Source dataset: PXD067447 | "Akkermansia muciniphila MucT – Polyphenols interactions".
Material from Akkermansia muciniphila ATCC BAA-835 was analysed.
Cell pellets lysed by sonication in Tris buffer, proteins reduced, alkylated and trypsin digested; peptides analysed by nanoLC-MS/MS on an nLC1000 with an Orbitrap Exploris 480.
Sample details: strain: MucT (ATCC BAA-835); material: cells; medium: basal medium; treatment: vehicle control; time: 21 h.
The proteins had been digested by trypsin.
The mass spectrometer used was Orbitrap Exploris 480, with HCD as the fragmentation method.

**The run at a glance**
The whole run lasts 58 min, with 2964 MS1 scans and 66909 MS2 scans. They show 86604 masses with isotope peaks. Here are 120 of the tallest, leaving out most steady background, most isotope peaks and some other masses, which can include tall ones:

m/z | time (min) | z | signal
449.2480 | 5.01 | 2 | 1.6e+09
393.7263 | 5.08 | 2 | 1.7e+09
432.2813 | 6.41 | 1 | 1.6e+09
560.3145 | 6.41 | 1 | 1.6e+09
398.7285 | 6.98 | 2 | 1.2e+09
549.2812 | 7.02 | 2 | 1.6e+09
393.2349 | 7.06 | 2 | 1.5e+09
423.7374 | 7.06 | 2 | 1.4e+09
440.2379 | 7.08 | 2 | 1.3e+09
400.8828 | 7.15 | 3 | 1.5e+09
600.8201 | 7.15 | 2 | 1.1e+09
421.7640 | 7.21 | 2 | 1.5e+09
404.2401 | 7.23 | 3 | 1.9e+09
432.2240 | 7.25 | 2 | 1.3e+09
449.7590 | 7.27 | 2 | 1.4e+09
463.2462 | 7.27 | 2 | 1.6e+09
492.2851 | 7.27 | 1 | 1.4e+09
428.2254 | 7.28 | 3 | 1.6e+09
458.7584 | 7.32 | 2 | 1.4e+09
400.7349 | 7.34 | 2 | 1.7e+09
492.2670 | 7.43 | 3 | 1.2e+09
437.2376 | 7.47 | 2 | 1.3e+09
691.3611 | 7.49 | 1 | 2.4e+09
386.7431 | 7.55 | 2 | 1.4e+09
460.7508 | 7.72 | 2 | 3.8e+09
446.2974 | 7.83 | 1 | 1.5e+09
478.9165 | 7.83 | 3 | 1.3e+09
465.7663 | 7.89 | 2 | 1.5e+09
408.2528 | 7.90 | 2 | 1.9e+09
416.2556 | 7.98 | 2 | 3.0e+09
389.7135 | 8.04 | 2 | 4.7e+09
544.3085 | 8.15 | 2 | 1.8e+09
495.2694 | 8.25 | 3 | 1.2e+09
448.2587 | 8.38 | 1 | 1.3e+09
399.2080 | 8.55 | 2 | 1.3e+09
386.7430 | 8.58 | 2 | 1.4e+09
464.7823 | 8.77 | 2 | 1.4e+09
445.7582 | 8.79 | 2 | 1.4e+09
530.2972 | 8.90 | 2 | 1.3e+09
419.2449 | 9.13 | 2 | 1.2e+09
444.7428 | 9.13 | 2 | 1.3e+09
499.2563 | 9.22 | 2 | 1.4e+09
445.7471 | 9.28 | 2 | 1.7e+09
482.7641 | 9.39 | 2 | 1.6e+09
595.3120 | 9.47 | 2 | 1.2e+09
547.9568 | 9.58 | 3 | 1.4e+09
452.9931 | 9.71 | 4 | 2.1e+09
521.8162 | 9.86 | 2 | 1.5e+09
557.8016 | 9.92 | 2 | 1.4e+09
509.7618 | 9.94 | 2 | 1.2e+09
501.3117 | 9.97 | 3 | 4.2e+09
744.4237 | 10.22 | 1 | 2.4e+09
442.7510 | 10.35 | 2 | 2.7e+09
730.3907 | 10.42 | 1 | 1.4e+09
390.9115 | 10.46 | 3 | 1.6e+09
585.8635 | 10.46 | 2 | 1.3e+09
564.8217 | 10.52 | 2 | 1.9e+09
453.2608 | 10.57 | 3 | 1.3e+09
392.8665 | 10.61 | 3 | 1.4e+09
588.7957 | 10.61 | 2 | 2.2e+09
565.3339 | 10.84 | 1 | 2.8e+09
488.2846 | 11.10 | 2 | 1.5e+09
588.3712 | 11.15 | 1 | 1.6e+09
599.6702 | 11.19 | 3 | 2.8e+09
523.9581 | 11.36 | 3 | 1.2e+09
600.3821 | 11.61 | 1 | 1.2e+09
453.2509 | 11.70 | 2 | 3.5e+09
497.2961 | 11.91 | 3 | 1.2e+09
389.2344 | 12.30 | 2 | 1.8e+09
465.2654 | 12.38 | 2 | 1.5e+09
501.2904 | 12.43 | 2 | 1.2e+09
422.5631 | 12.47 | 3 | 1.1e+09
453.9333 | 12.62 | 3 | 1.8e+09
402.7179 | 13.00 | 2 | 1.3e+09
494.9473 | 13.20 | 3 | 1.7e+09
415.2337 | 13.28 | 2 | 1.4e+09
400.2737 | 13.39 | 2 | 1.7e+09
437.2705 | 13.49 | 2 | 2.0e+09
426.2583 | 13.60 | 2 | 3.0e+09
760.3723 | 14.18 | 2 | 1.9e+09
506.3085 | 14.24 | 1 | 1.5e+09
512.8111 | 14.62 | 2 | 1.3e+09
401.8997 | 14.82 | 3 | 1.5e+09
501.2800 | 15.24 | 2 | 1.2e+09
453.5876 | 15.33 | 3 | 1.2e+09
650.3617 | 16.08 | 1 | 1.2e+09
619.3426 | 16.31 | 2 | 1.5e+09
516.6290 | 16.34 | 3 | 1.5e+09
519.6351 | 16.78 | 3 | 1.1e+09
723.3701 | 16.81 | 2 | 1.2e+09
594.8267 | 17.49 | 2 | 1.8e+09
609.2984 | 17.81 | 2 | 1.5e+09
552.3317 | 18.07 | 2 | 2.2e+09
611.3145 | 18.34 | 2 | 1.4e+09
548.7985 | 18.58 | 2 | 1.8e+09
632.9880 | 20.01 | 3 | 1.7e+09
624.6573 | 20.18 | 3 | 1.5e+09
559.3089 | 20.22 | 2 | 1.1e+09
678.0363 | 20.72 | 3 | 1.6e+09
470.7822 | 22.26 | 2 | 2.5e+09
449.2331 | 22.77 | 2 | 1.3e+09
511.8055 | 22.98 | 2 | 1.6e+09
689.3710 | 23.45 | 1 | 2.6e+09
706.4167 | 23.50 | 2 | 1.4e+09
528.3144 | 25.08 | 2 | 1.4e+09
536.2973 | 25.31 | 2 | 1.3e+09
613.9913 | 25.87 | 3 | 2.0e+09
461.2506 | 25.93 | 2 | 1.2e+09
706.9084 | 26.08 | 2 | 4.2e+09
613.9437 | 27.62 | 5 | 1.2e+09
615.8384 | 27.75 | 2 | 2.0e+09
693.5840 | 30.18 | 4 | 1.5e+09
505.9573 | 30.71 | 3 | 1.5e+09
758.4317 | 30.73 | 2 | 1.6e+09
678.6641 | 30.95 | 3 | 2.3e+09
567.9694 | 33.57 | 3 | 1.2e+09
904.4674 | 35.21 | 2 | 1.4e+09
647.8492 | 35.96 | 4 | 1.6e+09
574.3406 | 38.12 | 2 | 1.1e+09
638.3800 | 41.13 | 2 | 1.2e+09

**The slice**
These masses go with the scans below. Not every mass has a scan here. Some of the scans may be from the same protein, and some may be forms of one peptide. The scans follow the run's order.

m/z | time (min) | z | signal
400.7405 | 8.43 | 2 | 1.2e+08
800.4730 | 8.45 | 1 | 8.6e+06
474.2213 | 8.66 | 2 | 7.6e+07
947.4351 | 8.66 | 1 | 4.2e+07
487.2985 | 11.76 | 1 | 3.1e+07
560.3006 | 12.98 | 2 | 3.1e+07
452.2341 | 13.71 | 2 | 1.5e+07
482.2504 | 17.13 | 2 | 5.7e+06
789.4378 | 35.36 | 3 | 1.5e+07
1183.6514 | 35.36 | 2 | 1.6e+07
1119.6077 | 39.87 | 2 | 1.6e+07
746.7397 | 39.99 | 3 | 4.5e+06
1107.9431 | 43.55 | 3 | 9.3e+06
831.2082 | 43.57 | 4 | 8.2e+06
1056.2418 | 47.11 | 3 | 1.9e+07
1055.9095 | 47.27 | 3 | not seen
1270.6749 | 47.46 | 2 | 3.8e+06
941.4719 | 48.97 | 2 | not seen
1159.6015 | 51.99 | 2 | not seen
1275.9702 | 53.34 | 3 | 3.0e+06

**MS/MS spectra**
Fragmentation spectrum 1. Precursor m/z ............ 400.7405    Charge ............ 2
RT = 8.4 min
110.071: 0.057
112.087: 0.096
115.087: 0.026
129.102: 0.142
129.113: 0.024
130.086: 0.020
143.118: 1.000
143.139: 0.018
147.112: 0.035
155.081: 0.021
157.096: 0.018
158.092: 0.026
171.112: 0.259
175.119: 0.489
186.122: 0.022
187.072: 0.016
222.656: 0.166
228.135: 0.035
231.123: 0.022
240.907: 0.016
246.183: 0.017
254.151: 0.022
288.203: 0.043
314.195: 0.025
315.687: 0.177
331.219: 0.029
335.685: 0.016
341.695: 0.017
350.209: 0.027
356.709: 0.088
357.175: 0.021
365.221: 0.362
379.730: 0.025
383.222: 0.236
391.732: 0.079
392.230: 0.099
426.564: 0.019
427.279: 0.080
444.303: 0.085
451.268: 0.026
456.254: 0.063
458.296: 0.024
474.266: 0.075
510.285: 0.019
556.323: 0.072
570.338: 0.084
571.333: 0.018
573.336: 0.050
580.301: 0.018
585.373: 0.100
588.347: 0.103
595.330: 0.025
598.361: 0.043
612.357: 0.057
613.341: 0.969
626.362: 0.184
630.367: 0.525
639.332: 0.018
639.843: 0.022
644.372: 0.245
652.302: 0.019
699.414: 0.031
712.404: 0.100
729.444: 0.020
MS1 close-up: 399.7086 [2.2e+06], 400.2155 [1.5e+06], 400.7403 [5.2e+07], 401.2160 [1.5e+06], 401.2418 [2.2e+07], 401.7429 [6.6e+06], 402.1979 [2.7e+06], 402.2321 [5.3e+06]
Peptide call: AVGELRR
Certainty: very high
Peak assignments:
175.119  y1+
331.219  y2+
444.303  y3+
630.367  y5+
315.687  y5++
365.221  y6++
171.112  b2+
228.135  b3+
357.175  b4+
626.362  b6+
158.092  y1-NH3+
314.195  y2-NH3+
427.279  y3-NH3+
556.323  y4-NH3+
612.357  y5-H2O+
613.341  y5-NH3+
712.404  y6-NH3+
356.709  y6-NH3++
143.118  a2+
391.732  precursor-H2O++
392.230  precursor-NH3++
129.102  internal VG-CO
157.096  internal VG
187.072  internal GE
456.254  internal GELR
112.087  imm. R-NH3
129.113  imm. R

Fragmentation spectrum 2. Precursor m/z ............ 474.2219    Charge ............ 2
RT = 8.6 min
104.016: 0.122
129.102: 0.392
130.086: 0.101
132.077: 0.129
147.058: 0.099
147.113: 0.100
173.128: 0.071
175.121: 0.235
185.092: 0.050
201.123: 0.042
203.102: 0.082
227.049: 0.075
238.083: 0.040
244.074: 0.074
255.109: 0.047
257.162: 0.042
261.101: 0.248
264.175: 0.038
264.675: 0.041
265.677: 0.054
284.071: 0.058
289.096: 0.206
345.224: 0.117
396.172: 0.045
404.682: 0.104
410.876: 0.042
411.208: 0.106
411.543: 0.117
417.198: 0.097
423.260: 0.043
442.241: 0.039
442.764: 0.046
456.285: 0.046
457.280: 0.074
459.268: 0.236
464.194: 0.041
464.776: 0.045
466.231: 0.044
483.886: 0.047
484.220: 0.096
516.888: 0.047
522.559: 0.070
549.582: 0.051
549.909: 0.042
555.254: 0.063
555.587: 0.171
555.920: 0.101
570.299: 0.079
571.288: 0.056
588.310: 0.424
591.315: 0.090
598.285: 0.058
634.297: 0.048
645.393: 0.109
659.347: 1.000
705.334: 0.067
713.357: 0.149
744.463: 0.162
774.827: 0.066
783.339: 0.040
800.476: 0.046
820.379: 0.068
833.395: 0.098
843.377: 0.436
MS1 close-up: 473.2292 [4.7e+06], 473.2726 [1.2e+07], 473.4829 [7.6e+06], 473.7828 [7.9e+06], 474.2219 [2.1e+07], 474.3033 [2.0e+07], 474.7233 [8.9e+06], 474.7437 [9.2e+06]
Peptide call: NQAAVECGR
Certainty: high
Peak assignments:
175.121  y1+
464.194  y4+
634.297  y6+
705.334  y7+
833.395  y8+
417.198  y8++

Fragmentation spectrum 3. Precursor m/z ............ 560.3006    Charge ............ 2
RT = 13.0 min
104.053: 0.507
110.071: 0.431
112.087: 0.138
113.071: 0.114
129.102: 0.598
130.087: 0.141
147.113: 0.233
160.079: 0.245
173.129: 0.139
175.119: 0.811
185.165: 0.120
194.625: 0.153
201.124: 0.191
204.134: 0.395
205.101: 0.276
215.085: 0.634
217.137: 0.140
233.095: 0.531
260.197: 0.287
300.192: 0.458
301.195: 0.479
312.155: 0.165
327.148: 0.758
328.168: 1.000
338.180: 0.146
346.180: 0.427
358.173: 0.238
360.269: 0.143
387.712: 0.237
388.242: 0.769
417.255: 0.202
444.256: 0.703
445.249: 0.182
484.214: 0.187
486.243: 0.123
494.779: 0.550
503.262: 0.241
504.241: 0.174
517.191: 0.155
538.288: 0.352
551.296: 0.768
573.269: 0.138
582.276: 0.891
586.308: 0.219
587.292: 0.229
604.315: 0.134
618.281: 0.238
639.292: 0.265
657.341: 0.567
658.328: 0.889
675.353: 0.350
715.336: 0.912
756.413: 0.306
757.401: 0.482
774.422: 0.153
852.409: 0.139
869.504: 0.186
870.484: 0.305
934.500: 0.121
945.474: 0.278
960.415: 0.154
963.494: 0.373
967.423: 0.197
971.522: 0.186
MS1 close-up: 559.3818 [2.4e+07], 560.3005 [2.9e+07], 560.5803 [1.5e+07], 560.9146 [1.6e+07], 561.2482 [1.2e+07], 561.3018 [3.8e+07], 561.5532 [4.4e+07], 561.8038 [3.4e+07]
Peptide call: MTLVATDGRR
Certainty: very high
Peak assignments:
175.119  y1+
388.242  y3+
604.315  y5+
675.353  y6+
338.180  y6++
774.422  y7+
387.712  y7++
444.256  y8++
494.779  y9++
233.095  b2+
346.180  b3+
445.249  b4+
945.474  b9+
486.243  y4-NH3+
586.308  y5-H2O+
587.292  y5-NH3+
657.341  y6-H2O+
658.328  y6-NH3+
756.413  y7-H2O+
757.401  y7-NH3+
870.484  y8-NH3+
971.522  y9-NH3+
215.085  b2-H2O+
328.168  b3-H2O+
205.101  a2+
417.255  a4+
551.296  precursor-H2O++
104.053  imm. M
112.087  imm. R-NH3

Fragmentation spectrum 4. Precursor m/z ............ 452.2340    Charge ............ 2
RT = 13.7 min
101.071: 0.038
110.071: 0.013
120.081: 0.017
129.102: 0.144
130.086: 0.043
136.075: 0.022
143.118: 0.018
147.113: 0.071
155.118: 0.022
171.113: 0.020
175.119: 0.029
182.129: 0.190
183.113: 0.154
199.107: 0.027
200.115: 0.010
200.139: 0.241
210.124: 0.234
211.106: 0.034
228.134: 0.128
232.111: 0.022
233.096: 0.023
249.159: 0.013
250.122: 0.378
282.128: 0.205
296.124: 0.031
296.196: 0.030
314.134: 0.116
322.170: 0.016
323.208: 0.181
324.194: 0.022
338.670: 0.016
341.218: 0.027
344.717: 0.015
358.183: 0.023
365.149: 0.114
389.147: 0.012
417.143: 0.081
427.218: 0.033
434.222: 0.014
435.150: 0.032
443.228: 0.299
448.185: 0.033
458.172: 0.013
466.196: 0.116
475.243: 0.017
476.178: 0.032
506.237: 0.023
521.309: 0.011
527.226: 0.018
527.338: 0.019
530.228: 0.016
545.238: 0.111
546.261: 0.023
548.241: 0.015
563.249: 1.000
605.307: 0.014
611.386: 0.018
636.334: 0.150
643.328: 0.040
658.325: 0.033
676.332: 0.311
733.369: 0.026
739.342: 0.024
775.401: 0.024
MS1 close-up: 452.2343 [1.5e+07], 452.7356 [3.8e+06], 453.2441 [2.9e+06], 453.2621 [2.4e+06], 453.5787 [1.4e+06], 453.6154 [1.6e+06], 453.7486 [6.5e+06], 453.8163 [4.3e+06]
Peptide call: QVIPTDCK
Certainty: very high
Peak assignments:
147.113  y1+
250.122  y2+
365.149  y3+
466.196  y4+
563.249  y5+
282.128  y5++
676.332  y6+
338.670  y6++
775.401  y7+
228.134  b2+
341.218  b3+
129.102  y1-H2O+
130.086  y1-NH3+
232.111  y2-H2O+
233.096  y2-NH3+
448.185  y4-H2O+
545.238  y5-H2O+
658.325  y6-H2O+
210.124  b2-H2O+
211.106  b2-NH3+
323.208  b3-H2O+
324.194  b3-NH3+
521.309  b5-H2O+
636.334  b6-H2O+
739.342  b7-H2O+
101.071  a1+
200.139  a2+
443.228  precursor-H2O++
171.113  internal PT-CO
199.107  internal PT
296.124  internal PTD-H2O
314.134  internal PTD
417.143  internal PTDC
427.218  internal IPTD

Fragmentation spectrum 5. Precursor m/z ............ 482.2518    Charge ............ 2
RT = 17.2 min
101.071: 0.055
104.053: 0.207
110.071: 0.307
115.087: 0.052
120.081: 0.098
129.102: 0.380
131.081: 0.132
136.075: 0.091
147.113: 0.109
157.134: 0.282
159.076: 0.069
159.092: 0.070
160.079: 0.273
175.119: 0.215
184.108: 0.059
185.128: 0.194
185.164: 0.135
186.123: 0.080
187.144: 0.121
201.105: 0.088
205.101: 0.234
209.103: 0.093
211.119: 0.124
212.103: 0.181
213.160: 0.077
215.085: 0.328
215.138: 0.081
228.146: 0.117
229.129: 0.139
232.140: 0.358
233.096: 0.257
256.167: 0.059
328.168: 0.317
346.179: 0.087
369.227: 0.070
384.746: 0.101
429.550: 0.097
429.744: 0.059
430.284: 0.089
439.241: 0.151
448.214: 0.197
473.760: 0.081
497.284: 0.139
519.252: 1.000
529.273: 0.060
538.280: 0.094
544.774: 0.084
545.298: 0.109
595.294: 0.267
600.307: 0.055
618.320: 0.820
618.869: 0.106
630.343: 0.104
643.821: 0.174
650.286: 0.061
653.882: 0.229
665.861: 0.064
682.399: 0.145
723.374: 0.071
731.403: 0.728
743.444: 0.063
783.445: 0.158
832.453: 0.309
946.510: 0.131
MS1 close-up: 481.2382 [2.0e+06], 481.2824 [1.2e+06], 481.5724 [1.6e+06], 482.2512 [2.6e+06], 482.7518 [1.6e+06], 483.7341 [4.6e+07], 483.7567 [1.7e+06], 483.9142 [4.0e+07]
Compared with scan 3, this peptide measures about 156.10 Da lighter. Shared peaks include that scan's b2+, b3+ and y1+. Shifted by that mass: scan 3's y3+ to 232.140 (y2+ here), y5+ to 448.214 (y4+ here), y6+ to 519.252 (y5+ here), y7+ to 618.320 (y6+ here).
Peptide call: MTLVATDGR
Certainty: very high
Peak assignments:
175.119  y1+
232.140  y2+
448.214  y4+
519.252  y5+
618.320  y6+
731.403  y7+
832.453  y8+
233.096  b2+
346.179  b3+
600.307  y6-H2O+
215.085  b2-H2O+
328.168  b3-H2O+
205.101  a2+
185.164  internal LV-CO
187.144  internal TL-CO
213.160  internal LV
215.138  internal TL
104.053  imm. M
Probable co-eluting peptide: LAAIEYTGKGAPPR, 3+, precursor 481.94. Ions: b2+ 185.128, b3+ 256.167, y3+ 369.227, y5+ 497.284, y7+ 682.399, y8+ 783.445, y9+ 946.510

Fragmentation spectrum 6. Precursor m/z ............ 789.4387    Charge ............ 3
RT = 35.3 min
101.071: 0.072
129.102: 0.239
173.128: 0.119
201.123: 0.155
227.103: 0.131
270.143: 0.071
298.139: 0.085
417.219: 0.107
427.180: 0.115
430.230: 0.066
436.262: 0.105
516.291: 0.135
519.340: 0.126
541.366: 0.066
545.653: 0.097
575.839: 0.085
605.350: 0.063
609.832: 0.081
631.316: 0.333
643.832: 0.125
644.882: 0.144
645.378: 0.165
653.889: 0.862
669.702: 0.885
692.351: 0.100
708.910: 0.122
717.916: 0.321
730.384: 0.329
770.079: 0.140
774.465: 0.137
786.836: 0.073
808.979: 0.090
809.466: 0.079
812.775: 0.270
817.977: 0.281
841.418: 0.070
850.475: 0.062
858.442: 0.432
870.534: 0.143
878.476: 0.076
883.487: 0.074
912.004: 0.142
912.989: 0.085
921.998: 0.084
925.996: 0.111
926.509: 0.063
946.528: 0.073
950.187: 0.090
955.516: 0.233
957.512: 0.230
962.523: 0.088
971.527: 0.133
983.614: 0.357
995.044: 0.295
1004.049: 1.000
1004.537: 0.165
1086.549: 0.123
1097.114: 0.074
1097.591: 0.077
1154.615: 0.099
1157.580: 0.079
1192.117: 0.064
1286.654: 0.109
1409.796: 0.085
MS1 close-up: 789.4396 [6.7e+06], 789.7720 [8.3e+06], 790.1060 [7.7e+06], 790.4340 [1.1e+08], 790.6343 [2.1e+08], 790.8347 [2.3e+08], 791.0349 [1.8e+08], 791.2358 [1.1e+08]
Peptide call: KLVSIISELPEAEVQVDVNQR
Certainty: very high
Peak assignments:
417.219  y3+
516.291  y4+
631.316  y5+
730.384  y6+
858.442  y7+
957.512  y8+
1086.549  y9+
1157.580  y10+
1286.654  y11+
643.832  y11++
692.351  y12++
541.366  b5+
870.534  b8+
983.614  b9+
605.350  b11++
1409.796  b13+
925.996  b17++
841.418  y7-NH3+
1004.537  y18-H2O++
298.139  internal PEA
427.180  internal PEAE
101.071  imm. Q

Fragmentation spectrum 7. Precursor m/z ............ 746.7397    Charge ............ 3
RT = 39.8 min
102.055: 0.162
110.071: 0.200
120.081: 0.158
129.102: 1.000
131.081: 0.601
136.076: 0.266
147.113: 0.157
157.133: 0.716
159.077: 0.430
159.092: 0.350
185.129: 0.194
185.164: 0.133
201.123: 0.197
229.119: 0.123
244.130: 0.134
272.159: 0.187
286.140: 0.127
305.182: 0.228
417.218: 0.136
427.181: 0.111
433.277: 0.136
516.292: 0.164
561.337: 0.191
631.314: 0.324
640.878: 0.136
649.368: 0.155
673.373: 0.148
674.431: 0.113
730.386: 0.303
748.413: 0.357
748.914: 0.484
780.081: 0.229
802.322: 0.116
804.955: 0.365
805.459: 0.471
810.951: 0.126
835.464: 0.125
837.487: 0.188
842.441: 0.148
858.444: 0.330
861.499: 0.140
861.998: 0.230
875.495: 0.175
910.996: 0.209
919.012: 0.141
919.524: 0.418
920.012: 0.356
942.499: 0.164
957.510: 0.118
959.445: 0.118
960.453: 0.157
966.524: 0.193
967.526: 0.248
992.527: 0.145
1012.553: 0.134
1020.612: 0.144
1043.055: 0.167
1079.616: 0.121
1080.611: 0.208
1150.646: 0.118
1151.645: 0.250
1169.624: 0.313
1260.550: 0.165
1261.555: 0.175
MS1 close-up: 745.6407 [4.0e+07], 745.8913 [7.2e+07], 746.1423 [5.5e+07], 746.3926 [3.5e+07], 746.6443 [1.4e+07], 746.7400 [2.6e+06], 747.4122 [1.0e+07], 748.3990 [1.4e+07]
Compared with scan 6, the neutral mass is about 128.10 Da lighter. Recurring here: that scan's y3+, y4+, y5+, y6+, y7+ and y8+.
Peptide call: LVSIISELPEAEVQVDVNQR
Certainty: high
Peak assignments:
417.218  y3+
516.292  y4+
631.314  y5+
730.386  y6+
858.444  y7+
957.510  y8+
185.164  a2+
102.055  imm. E
Probable co-eluting peptide: SALWKDEENADIITDKAIEYIQKSAK, 4+, precursor 745.64. Ions: y1+ 147.113, b2+ 159.077, b3+ 272.159, y3+ 305.182, y4+ 433.277, y5+ 561.337, y7+ 837.487, b8+ 959.445, y8+ 966.524, y9+ 1079.616, y10+ 1150.646

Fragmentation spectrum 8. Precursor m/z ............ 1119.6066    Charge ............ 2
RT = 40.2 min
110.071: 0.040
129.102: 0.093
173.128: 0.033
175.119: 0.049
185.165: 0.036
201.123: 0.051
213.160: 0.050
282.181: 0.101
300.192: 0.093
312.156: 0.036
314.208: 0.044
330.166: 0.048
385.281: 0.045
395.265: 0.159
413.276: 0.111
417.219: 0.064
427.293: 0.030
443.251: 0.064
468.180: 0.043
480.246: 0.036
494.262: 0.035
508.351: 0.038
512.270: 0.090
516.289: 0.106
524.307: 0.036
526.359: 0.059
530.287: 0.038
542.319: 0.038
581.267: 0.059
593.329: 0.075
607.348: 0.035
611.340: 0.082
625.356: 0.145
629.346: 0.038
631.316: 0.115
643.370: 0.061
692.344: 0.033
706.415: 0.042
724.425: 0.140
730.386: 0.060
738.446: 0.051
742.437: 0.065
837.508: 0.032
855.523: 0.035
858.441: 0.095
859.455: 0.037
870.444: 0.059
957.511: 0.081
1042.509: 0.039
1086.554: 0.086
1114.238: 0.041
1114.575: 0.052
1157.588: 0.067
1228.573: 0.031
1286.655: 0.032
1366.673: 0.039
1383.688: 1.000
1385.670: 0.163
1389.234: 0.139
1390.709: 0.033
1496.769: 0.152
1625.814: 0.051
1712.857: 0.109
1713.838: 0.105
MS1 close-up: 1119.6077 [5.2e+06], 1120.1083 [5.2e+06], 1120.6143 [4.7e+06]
The same neutral mass as scan 7, at another charge and at about the same time. The peaks in common include that scan's y3+, y4+, y5+, y6+, y7+ and y8+.
Peptide call: LVSIISELPEAEVQVDVNQR
Certainty: very high
Peak assignments:
175.119  y1+
417.219  y3+
516.289  y4+
631.316  y5+
730.386  y6+
858.441  y7+
957.511  y8+
1086.554  y9+
1157.588  y10+
1383.688  y12+
692.344  y12++
1496.769  y13+
1625.814  y14+
1712.857  y15+
213.160  b2+
300.192  b3+
413.276  b4+
526.359  b5+
742.437  b7+
855.523  b8+
282.181  b3-H2O+
395.265  b4-H2O+
508.351  b5-H2O+
724.425  b7-H2O+
837.508  b8-H2O+
185.165  a2+
385.281  a4+
173.128  internal SI-CO
201.123  internal SI
312.156  internal ISE-H2O
314.208  internal SII
330.166  internal ISE
443.251  internal IISE

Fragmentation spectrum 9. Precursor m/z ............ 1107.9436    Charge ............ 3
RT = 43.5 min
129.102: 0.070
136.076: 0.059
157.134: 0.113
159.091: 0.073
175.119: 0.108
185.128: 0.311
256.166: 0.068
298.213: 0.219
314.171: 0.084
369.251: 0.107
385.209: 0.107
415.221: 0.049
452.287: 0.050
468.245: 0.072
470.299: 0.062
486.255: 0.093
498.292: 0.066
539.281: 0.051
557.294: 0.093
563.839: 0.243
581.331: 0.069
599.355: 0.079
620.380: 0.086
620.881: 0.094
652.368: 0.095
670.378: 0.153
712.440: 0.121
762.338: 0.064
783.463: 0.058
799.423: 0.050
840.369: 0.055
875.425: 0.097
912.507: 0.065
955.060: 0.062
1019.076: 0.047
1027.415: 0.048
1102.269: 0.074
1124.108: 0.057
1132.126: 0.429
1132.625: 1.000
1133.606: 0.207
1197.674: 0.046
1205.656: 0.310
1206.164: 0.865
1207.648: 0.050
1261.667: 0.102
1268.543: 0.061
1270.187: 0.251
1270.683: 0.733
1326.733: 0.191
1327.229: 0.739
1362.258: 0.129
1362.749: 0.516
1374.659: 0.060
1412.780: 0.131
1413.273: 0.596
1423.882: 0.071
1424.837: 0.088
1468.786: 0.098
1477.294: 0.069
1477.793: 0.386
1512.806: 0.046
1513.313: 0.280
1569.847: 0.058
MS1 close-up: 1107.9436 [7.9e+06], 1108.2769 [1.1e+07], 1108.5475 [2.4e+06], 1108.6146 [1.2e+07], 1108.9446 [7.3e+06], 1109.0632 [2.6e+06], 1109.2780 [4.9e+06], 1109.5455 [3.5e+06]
Peptide call: LALAETALEFPEEQQLDAILPTKAVGELRR
Certainty: very high
Peak assignments:
175.119  y1+
563.839  y10++
620.380  y11++
1423.882  y13+
712.440  y13++
1019.076  y18++
1132.126  y20++
1205.656  y21++
1270.187  y22++
1326.733  y23++
1362.258  y24++
1412.780  y25++
1477.294  y26++
1512.806  y27++
185.128  b2+
298.213  b3+
369.251  b4+
498.292  b5+
670.378  b7+
783.463  b8+
912.507  b9+
1261.667  b23++
1468.786  y26-NH3++
581.331  b6-H2O+
652.368  b7-H2O+
157.134  a2+
470.299  a5+
1102.269  precursor-NH3+++
256.166  internal ALA
314.171  internal LAE
385.209  internal ALAE
415.221  internal LAET
620.881  y11++ M+1
1132.625  y20++ M+1
1206.164  y21++ M+1
1270.683  y22++ M+1

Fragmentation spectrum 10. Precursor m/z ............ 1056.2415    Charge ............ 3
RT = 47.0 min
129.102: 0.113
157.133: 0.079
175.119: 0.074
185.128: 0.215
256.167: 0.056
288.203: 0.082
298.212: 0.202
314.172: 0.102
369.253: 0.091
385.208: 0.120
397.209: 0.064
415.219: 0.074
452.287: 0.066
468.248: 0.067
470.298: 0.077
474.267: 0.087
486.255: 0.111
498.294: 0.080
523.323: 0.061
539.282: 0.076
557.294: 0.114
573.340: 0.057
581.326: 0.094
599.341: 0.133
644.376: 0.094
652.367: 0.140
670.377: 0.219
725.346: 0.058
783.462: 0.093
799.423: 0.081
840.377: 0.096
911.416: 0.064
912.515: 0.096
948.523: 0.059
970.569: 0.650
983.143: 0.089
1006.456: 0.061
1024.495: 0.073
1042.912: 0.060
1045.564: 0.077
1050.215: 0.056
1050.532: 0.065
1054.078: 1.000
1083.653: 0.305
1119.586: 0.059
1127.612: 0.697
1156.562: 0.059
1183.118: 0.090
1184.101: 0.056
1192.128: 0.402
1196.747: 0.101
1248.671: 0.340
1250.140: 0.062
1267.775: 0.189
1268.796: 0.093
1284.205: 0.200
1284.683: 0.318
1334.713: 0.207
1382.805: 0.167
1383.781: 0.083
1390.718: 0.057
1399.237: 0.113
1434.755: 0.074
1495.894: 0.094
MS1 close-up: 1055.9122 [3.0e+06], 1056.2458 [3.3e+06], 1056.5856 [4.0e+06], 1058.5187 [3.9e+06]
Peptide call: LALAETALEFPEEQQLDAILPTKAVGELR via the M+1 peak
Certainty: very high
Peak assignments:
175.119  y1+
288.203  y2+
474.267  y4+
573.340  y5+
644.376  y6+
970.569  y9+
1083.653  y10+
1196.747  y11+
1267.775  y12+
1382.805  y13+
1495.894  y14+
1054.078  y19++
1127.612  y20++
1192.128  y21++
1248.671  y22++
1284.205  y23++
1334.713  y24++
1399.237  y25++
1434.755  y26++
185.128  b2+
298.212  b3+
369.253  b4+
498.294  b5+
599.341  b6+
670.377  b7+
783.462  b8+
912.515  b9+
1045.564  y19-NH3++
1183.118  y21-H2O++
1390.718  y25-NH3++
581.326  b6-H2O+
652.367  b7-H2O+
157.133  a2+
470.298  a5+
256.167  internal ALA
314.172  internal LAE
385.208  internal ALAE
415.219  internal LAET
725.346  internal PEEQQL

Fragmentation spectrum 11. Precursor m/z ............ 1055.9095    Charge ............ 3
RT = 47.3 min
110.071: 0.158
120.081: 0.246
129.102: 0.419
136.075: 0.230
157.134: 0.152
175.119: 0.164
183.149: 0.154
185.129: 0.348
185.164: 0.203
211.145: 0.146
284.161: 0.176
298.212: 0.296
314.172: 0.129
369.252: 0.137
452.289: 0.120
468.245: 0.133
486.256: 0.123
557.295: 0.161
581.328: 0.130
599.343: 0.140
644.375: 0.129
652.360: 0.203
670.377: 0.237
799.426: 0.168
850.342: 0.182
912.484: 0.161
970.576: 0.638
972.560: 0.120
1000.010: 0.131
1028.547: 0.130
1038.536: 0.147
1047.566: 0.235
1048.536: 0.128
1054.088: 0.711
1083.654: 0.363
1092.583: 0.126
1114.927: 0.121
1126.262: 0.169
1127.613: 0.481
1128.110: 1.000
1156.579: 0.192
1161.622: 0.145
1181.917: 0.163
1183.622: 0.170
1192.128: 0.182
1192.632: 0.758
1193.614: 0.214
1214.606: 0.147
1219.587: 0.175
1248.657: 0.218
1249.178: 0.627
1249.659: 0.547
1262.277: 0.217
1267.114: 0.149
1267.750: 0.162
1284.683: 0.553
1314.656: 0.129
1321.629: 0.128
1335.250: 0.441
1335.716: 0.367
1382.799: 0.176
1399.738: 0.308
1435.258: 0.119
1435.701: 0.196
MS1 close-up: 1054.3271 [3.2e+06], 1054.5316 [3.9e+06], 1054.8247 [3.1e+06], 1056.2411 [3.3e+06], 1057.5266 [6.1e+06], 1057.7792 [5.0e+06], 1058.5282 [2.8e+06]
Relative to scan 9, the neutral mass is about 156.10 Da lighter. Shared peaks include that scan's b2+, b3+, b4+, b7+ and y1+. Shifted by that mass, divided by the ion's charge: that scan's y20++ to 1054.088 (y19++ here), y21++ to 1127.613 (y20++ here), y22++ to 1192.128 (y21++ here), y23++ to 1248.657 (y22++ here).
Peptide call: LALAETALEFPEEQQLDAILPTKAVGELR
Certainty: very high
Peak assignments:
175.119  y1+
644.375  y6+
970.576  y9+
1083.654  y10+
1382.799  y13+
1054.088  y19++
1127.613  y20++
1192.128  y21++
1248.657  y22++
185.129  b2+
298.212  b3+
369.252  b4+
599.343  b6+
670.377  b7+
314.172  y6-NH3++
1183.622  y21-NH3++
581.328  b6-H2O+
652.360  b7-H2O+
157.134  a2+
120.081  imm. F
1128.110  y20++ M+1

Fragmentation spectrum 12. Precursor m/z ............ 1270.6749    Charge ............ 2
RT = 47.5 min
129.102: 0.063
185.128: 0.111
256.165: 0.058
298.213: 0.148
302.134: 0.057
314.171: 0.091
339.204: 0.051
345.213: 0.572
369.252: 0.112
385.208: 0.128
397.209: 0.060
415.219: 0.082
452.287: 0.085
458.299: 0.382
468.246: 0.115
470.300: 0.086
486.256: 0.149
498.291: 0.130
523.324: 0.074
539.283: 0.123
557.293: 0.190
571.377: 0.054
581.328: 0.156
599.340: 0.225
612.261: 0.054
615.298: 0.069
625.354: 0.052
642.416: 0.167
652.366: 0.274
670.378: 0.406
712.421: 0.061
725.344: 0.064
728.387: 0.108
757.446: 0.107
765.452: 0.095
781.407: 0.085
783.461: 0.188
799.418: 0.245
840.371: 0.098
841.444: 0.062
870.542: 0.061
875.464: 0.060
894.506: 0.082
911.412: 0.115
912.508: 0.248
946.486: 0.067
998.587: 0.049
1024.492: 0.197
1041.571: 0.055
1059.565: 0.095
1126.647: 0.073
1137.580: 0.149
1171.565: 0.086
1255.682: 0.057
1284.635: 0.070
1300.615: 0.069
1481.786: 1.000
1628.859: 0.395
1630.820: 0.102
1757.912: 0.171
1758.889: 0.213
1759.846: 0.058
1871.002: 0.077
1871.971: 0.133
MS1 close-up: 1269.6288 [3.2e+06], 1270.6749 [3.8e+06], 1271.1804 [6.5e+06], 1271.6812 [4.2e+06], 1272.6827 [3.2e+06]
Against scan 11, this peptide measures about 625.37 Da lighter. Recurring here: scan 11's b2+, b3+, b4+, b6+ and b7+. Shifted by that mass: scan 11's y9+ to 345.213 (y3+ here), y13+ to 757.446 (y7+ here).
Peptide call: LALAETALEFPEEQQLDAILPTK
Certainty: very high
Peak assignments:
345.213  y3+
458.299  y4+
571.377  y5+
642.416  y6+
757.446  y7+
870.542  y8+
998.587  y9+
1126.647  y10+
1255.682  y11+
1481.786  y13+
1628.859  y14+
1757.912  y15+
1871.002  y16+
185.128  b2+
298.213  b3+
369.252  b4+
498.291  b5+
599.340  b6+
670.378  b7+
783.461  b8+
912.508  b9+
1059.565  b10+
129.102  y1-H2O+
581.328  b6-H2O+
652.366  b7-H2O+
765.452  b8-H2O+
894.506  b9-H2O+
1041.571  b10-H2O+
470.300  a5+
256.165  internal ALA
302.134  internal AET
314.171  internal LAE
385.208  internal ALAE
415.219  internal LAET
612.261  internal PEEQQ
725.344  internal PEEQQL

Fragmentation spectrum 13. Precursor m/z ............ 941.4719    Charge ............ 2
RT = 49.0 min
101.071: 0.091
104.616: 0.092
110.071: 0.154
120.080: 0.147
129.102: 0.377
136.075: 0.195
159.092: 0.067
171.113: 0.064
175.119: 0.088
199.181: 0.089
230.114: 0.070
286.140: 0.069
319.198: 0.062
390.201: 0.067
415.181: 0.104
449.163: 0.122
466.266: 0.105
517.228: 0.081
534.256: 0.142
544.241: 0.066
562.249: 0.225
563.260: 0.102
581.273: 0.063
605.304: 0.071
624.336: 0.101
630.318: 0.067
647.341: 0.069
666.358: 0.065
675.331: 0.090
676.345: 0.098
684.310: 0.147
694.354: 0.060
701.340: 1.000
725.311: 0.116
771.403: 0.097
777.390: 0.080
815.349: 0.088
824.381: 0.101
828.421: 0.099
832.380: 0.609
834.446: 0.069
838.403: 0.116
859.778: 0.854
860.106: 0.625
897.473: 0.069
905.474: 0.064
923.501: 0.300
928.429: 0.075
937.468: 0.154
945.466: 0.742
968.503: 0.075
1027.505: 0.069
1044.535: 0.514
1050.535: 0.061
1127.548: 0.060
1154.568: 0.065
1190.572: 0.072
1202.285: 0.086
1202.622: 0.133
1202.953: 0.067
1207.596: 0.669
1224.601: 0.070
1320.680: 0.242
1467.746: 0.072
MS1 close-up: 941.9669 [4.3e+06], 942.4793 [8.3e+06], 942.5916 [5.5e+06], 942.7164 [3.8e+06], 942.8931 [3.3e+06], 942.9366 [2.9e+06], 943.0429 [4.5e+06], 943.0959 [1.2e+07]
Peptide call: IGDEFLYVLMPMRSPN
Certainty: high
Peak assignments:
230.114  y2+
701.340  y6+
832.380  y7+
945.466  y8+
1044.535  y9+
1207.596  y10+
1320.680  y11+
1467.746  y12+
171.113  b2+
286.140  b3+
415.181  b4+
562.249  b5+
675.331  b6+
838.403  b7+
937.468  b8+
684.310  y6-NH3+
815.349  y7-NH3+
928.429  y8-NH3+
1027.505  y9-NH3+
1190.572  y10-NH3+
544.241  b5-H2O+
534.256  a5+
647.341  a6+
390.201  internal EFL
449.163  internal GDEF
120.080  imm. F
136.075  imm. Y

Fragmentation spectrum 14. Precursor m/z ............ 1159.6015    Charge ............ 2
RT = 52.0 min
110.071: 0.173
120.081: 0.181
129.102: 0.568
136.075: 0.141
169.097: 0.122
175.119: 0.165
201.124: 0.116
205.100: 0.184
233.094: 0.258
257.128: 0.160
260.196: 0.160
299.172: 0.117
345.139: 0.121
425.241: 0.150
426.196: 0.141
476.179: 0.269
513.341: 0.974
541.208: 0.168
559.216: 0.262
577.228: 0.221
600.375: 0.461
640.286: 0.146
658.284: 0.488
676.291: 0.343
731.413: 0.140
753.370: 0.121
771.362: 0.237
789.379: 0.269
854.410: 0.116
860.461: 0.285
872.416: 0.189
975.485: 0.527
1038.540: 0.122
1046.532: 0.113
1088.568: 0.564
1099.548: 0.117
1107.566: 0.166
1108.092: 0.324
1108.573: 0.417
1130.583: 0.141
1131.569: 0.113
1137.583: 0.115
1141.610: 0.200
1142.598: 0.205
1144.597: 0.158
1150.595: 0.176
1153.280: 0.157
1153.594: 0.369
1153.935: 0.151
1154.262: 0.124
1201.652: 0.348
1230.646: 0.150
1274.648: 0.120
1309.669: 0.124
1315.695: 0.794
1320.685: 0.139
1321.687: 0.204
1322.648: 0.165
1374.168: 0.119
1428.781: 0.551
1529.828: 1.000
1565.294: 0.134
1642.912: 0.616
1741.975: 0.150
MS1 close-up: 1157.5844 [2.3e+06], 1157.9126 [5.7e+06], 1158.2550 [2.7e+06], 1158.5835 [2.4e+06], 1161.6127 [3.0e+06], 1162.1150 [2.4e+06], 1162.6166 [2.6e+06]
Peptide call: TMAGDTVITLNLIDEMSPGVLK
Certainty: very high
Peak assignments:
260.196  y2+
513.341  y5+
600.375  y6+
731.413  y7+
860.461  y8+
975.485  y9+
1088.568  y10+
1201.652  y11+
1315.695  y12+
1428.781  y13+
1529.828  y14+
1642.912  y15+
1741.975  y16+
233.094  b2+
476.179  b5+
577.228  b6+
676.291  b7+
789.379  b8+
1230.646  b12+
129.102  y1-H2O+
559.216  b6-H2O+
658.284  b7-H2O+
771.362  b8-H2O+
872.416  b9-H2O+
1099.548  b11-H2O+
205.100  a2+
1150.595  precursor-H2O++
201.124  internal TV
345.139  internal AGDT

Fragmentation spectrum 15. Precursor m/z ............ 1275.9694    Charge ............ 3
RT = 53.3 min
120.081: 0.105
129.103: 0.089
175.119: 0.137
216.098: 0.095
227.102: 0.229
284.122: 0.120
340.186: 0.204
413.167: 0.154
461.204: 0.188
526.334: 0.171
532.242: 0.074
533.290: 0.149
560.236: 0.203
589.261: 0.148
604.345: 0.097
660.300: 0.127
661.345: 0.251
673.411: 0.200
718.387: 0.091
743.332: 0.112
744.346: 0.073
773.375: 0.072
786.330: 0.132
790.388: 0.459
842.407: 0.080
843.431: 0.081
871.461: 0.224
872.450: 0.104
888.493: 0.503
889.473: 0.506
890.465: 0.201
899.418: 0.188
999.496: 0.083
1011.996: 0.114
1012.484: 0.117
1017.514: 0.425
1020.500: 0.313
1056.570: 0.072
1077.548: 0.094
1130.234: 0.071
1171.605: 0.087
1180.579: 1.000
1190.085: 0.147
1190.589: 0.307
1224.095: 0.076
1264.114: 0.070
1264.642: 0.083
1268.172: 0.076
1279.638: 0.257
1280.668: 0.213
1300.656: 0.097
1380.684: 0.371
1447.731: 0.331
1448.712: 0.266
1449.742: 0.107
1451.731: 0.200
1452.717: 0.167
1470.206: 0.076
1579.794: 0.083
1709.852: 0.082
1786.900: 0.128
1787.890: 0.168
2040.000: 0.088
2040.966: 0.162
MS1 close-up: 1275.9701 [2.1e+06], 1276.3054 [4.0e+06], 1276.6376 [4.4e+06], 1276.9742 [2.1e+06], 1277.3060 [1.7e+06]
Peptide call: SQFKLNGLPADEFPELPSFEQATVYQVEQNMLR
Certainty: very high
Peak assignments:
175.119  y1+
533.290  y4+
661.345  y5+
790.388  y6+
1017.514  y8+
1180.579  y9+
1279.638  y10+
1380.684  y11+
1451.731  y12+
1579.794  y13+
2040.000  y17+
1020.500  y17++
1190.085  y20++
216.098  b2+
604.345  b5+
718.387  b6+
888.493  b8+
1056.570  b10+
1171.605  b11+
1300.656  b12+
1447.731  b13+
1786.900  b16+
999.496  y8-H2O+
1011.996  y17-NH3++
871.461  b8-NH3+
227.102  internal PE
284.122  internal PAD
340.186  internal PEL
413.167  internal PADE
461.204  internal PSFE
560.236  internal PADEF
589.261  internal PSFEQ
660.300  internal PSFEQA
120.081  imm. F
1190.589  y20++ M+1
1787.890  b16+ M+1

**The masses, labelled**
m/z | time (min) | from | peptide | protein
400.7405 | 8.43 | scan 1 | AVGELRR | Beta sliding clamp (B2UQB4)
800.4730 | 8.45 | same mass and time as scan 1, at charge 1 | AVGELRR | Beta sliding clamp (B2UQB4)
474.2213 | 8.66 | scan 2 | NQAAVECGR | Beta sliding clamp (B2UQB4)
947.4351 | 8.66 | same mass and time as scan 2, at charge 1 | NQAAVECGR | Beta sliding clamp (B2UQB4)
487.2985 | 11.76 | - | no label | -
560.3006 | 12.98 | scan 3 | MTLVATDGRR | Beta sliding clamp (B2UQB4)
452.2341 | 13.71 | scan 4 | QVIPTDCK | Beta sliding clamp (B2UQB4)
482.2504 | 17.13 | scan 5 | MTLVATDGR | Beta sliding clamp (B2UQB4)
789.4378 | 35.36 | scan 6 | KLVSIISELPEAEVQVDVNQR | Beta sliding clamp (B2UQB4)
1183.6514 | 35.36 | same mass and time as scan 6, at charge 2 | KLVSIISELPEAEVQVDVNQR | Beta sliding clamp (B2UQB4)
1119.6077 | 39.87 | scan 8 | LVSIISELPEAEVQVDVNQR | Beta sliding clamp (B2UQB4)
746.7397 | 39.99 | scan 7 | LVSIISELPEAEVQVDVNQR | Beta sliding clamp (B2UQB4)
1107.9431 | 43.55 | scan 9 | LALAETALEFPEEQQLDAILPTKAVGELRR | Beta sliding clamp (B2UQB4)
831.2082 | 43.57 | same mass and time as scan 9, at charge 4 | LALAETALEFPEEQQLDAILPTKAVGELRR | Beta sliding clamp (B2UQB4)
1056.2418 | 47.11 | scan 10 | LALAETALEFPEEQQLDAILPTKAVGELR via the M+1 peak | Beta sliding clamp (B2UQB4)
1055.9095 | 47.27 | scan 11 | LALAETALEFPEEQQLDAILPTKAVGELR | Beta sliding clamp (B2UQB4)
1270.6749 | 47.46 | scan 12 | LALAETALEFPEEQQLDAILPTK | Beta sliding clamp (B2UQB4)
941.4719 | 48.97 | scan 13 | IGDEFLYVLMPMRSPN | Beta sliding clamp (B2UQB4)
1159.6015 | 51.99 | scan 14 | TMAGDTVITLNLIDEMSPGVLK | Beta sliding clamp (B2UQB4)
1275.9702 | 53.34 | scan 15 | SQFKLNGLPADEFPELPSFEQATVYQVEQNMLR | Beta sliding clamp (B2UQB4)

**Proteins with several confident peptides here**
- Scans 1, 2, 3, 4, 5, 6, 7, 8, 9, 10, 11, 12, 13, 14 and 15: 13 peptides of Beta sliding clamp (Amuc_0816, B2UQB4). These scans cover residues 73-135, 166-205, 245-252 and 329-366 of its 366 residues.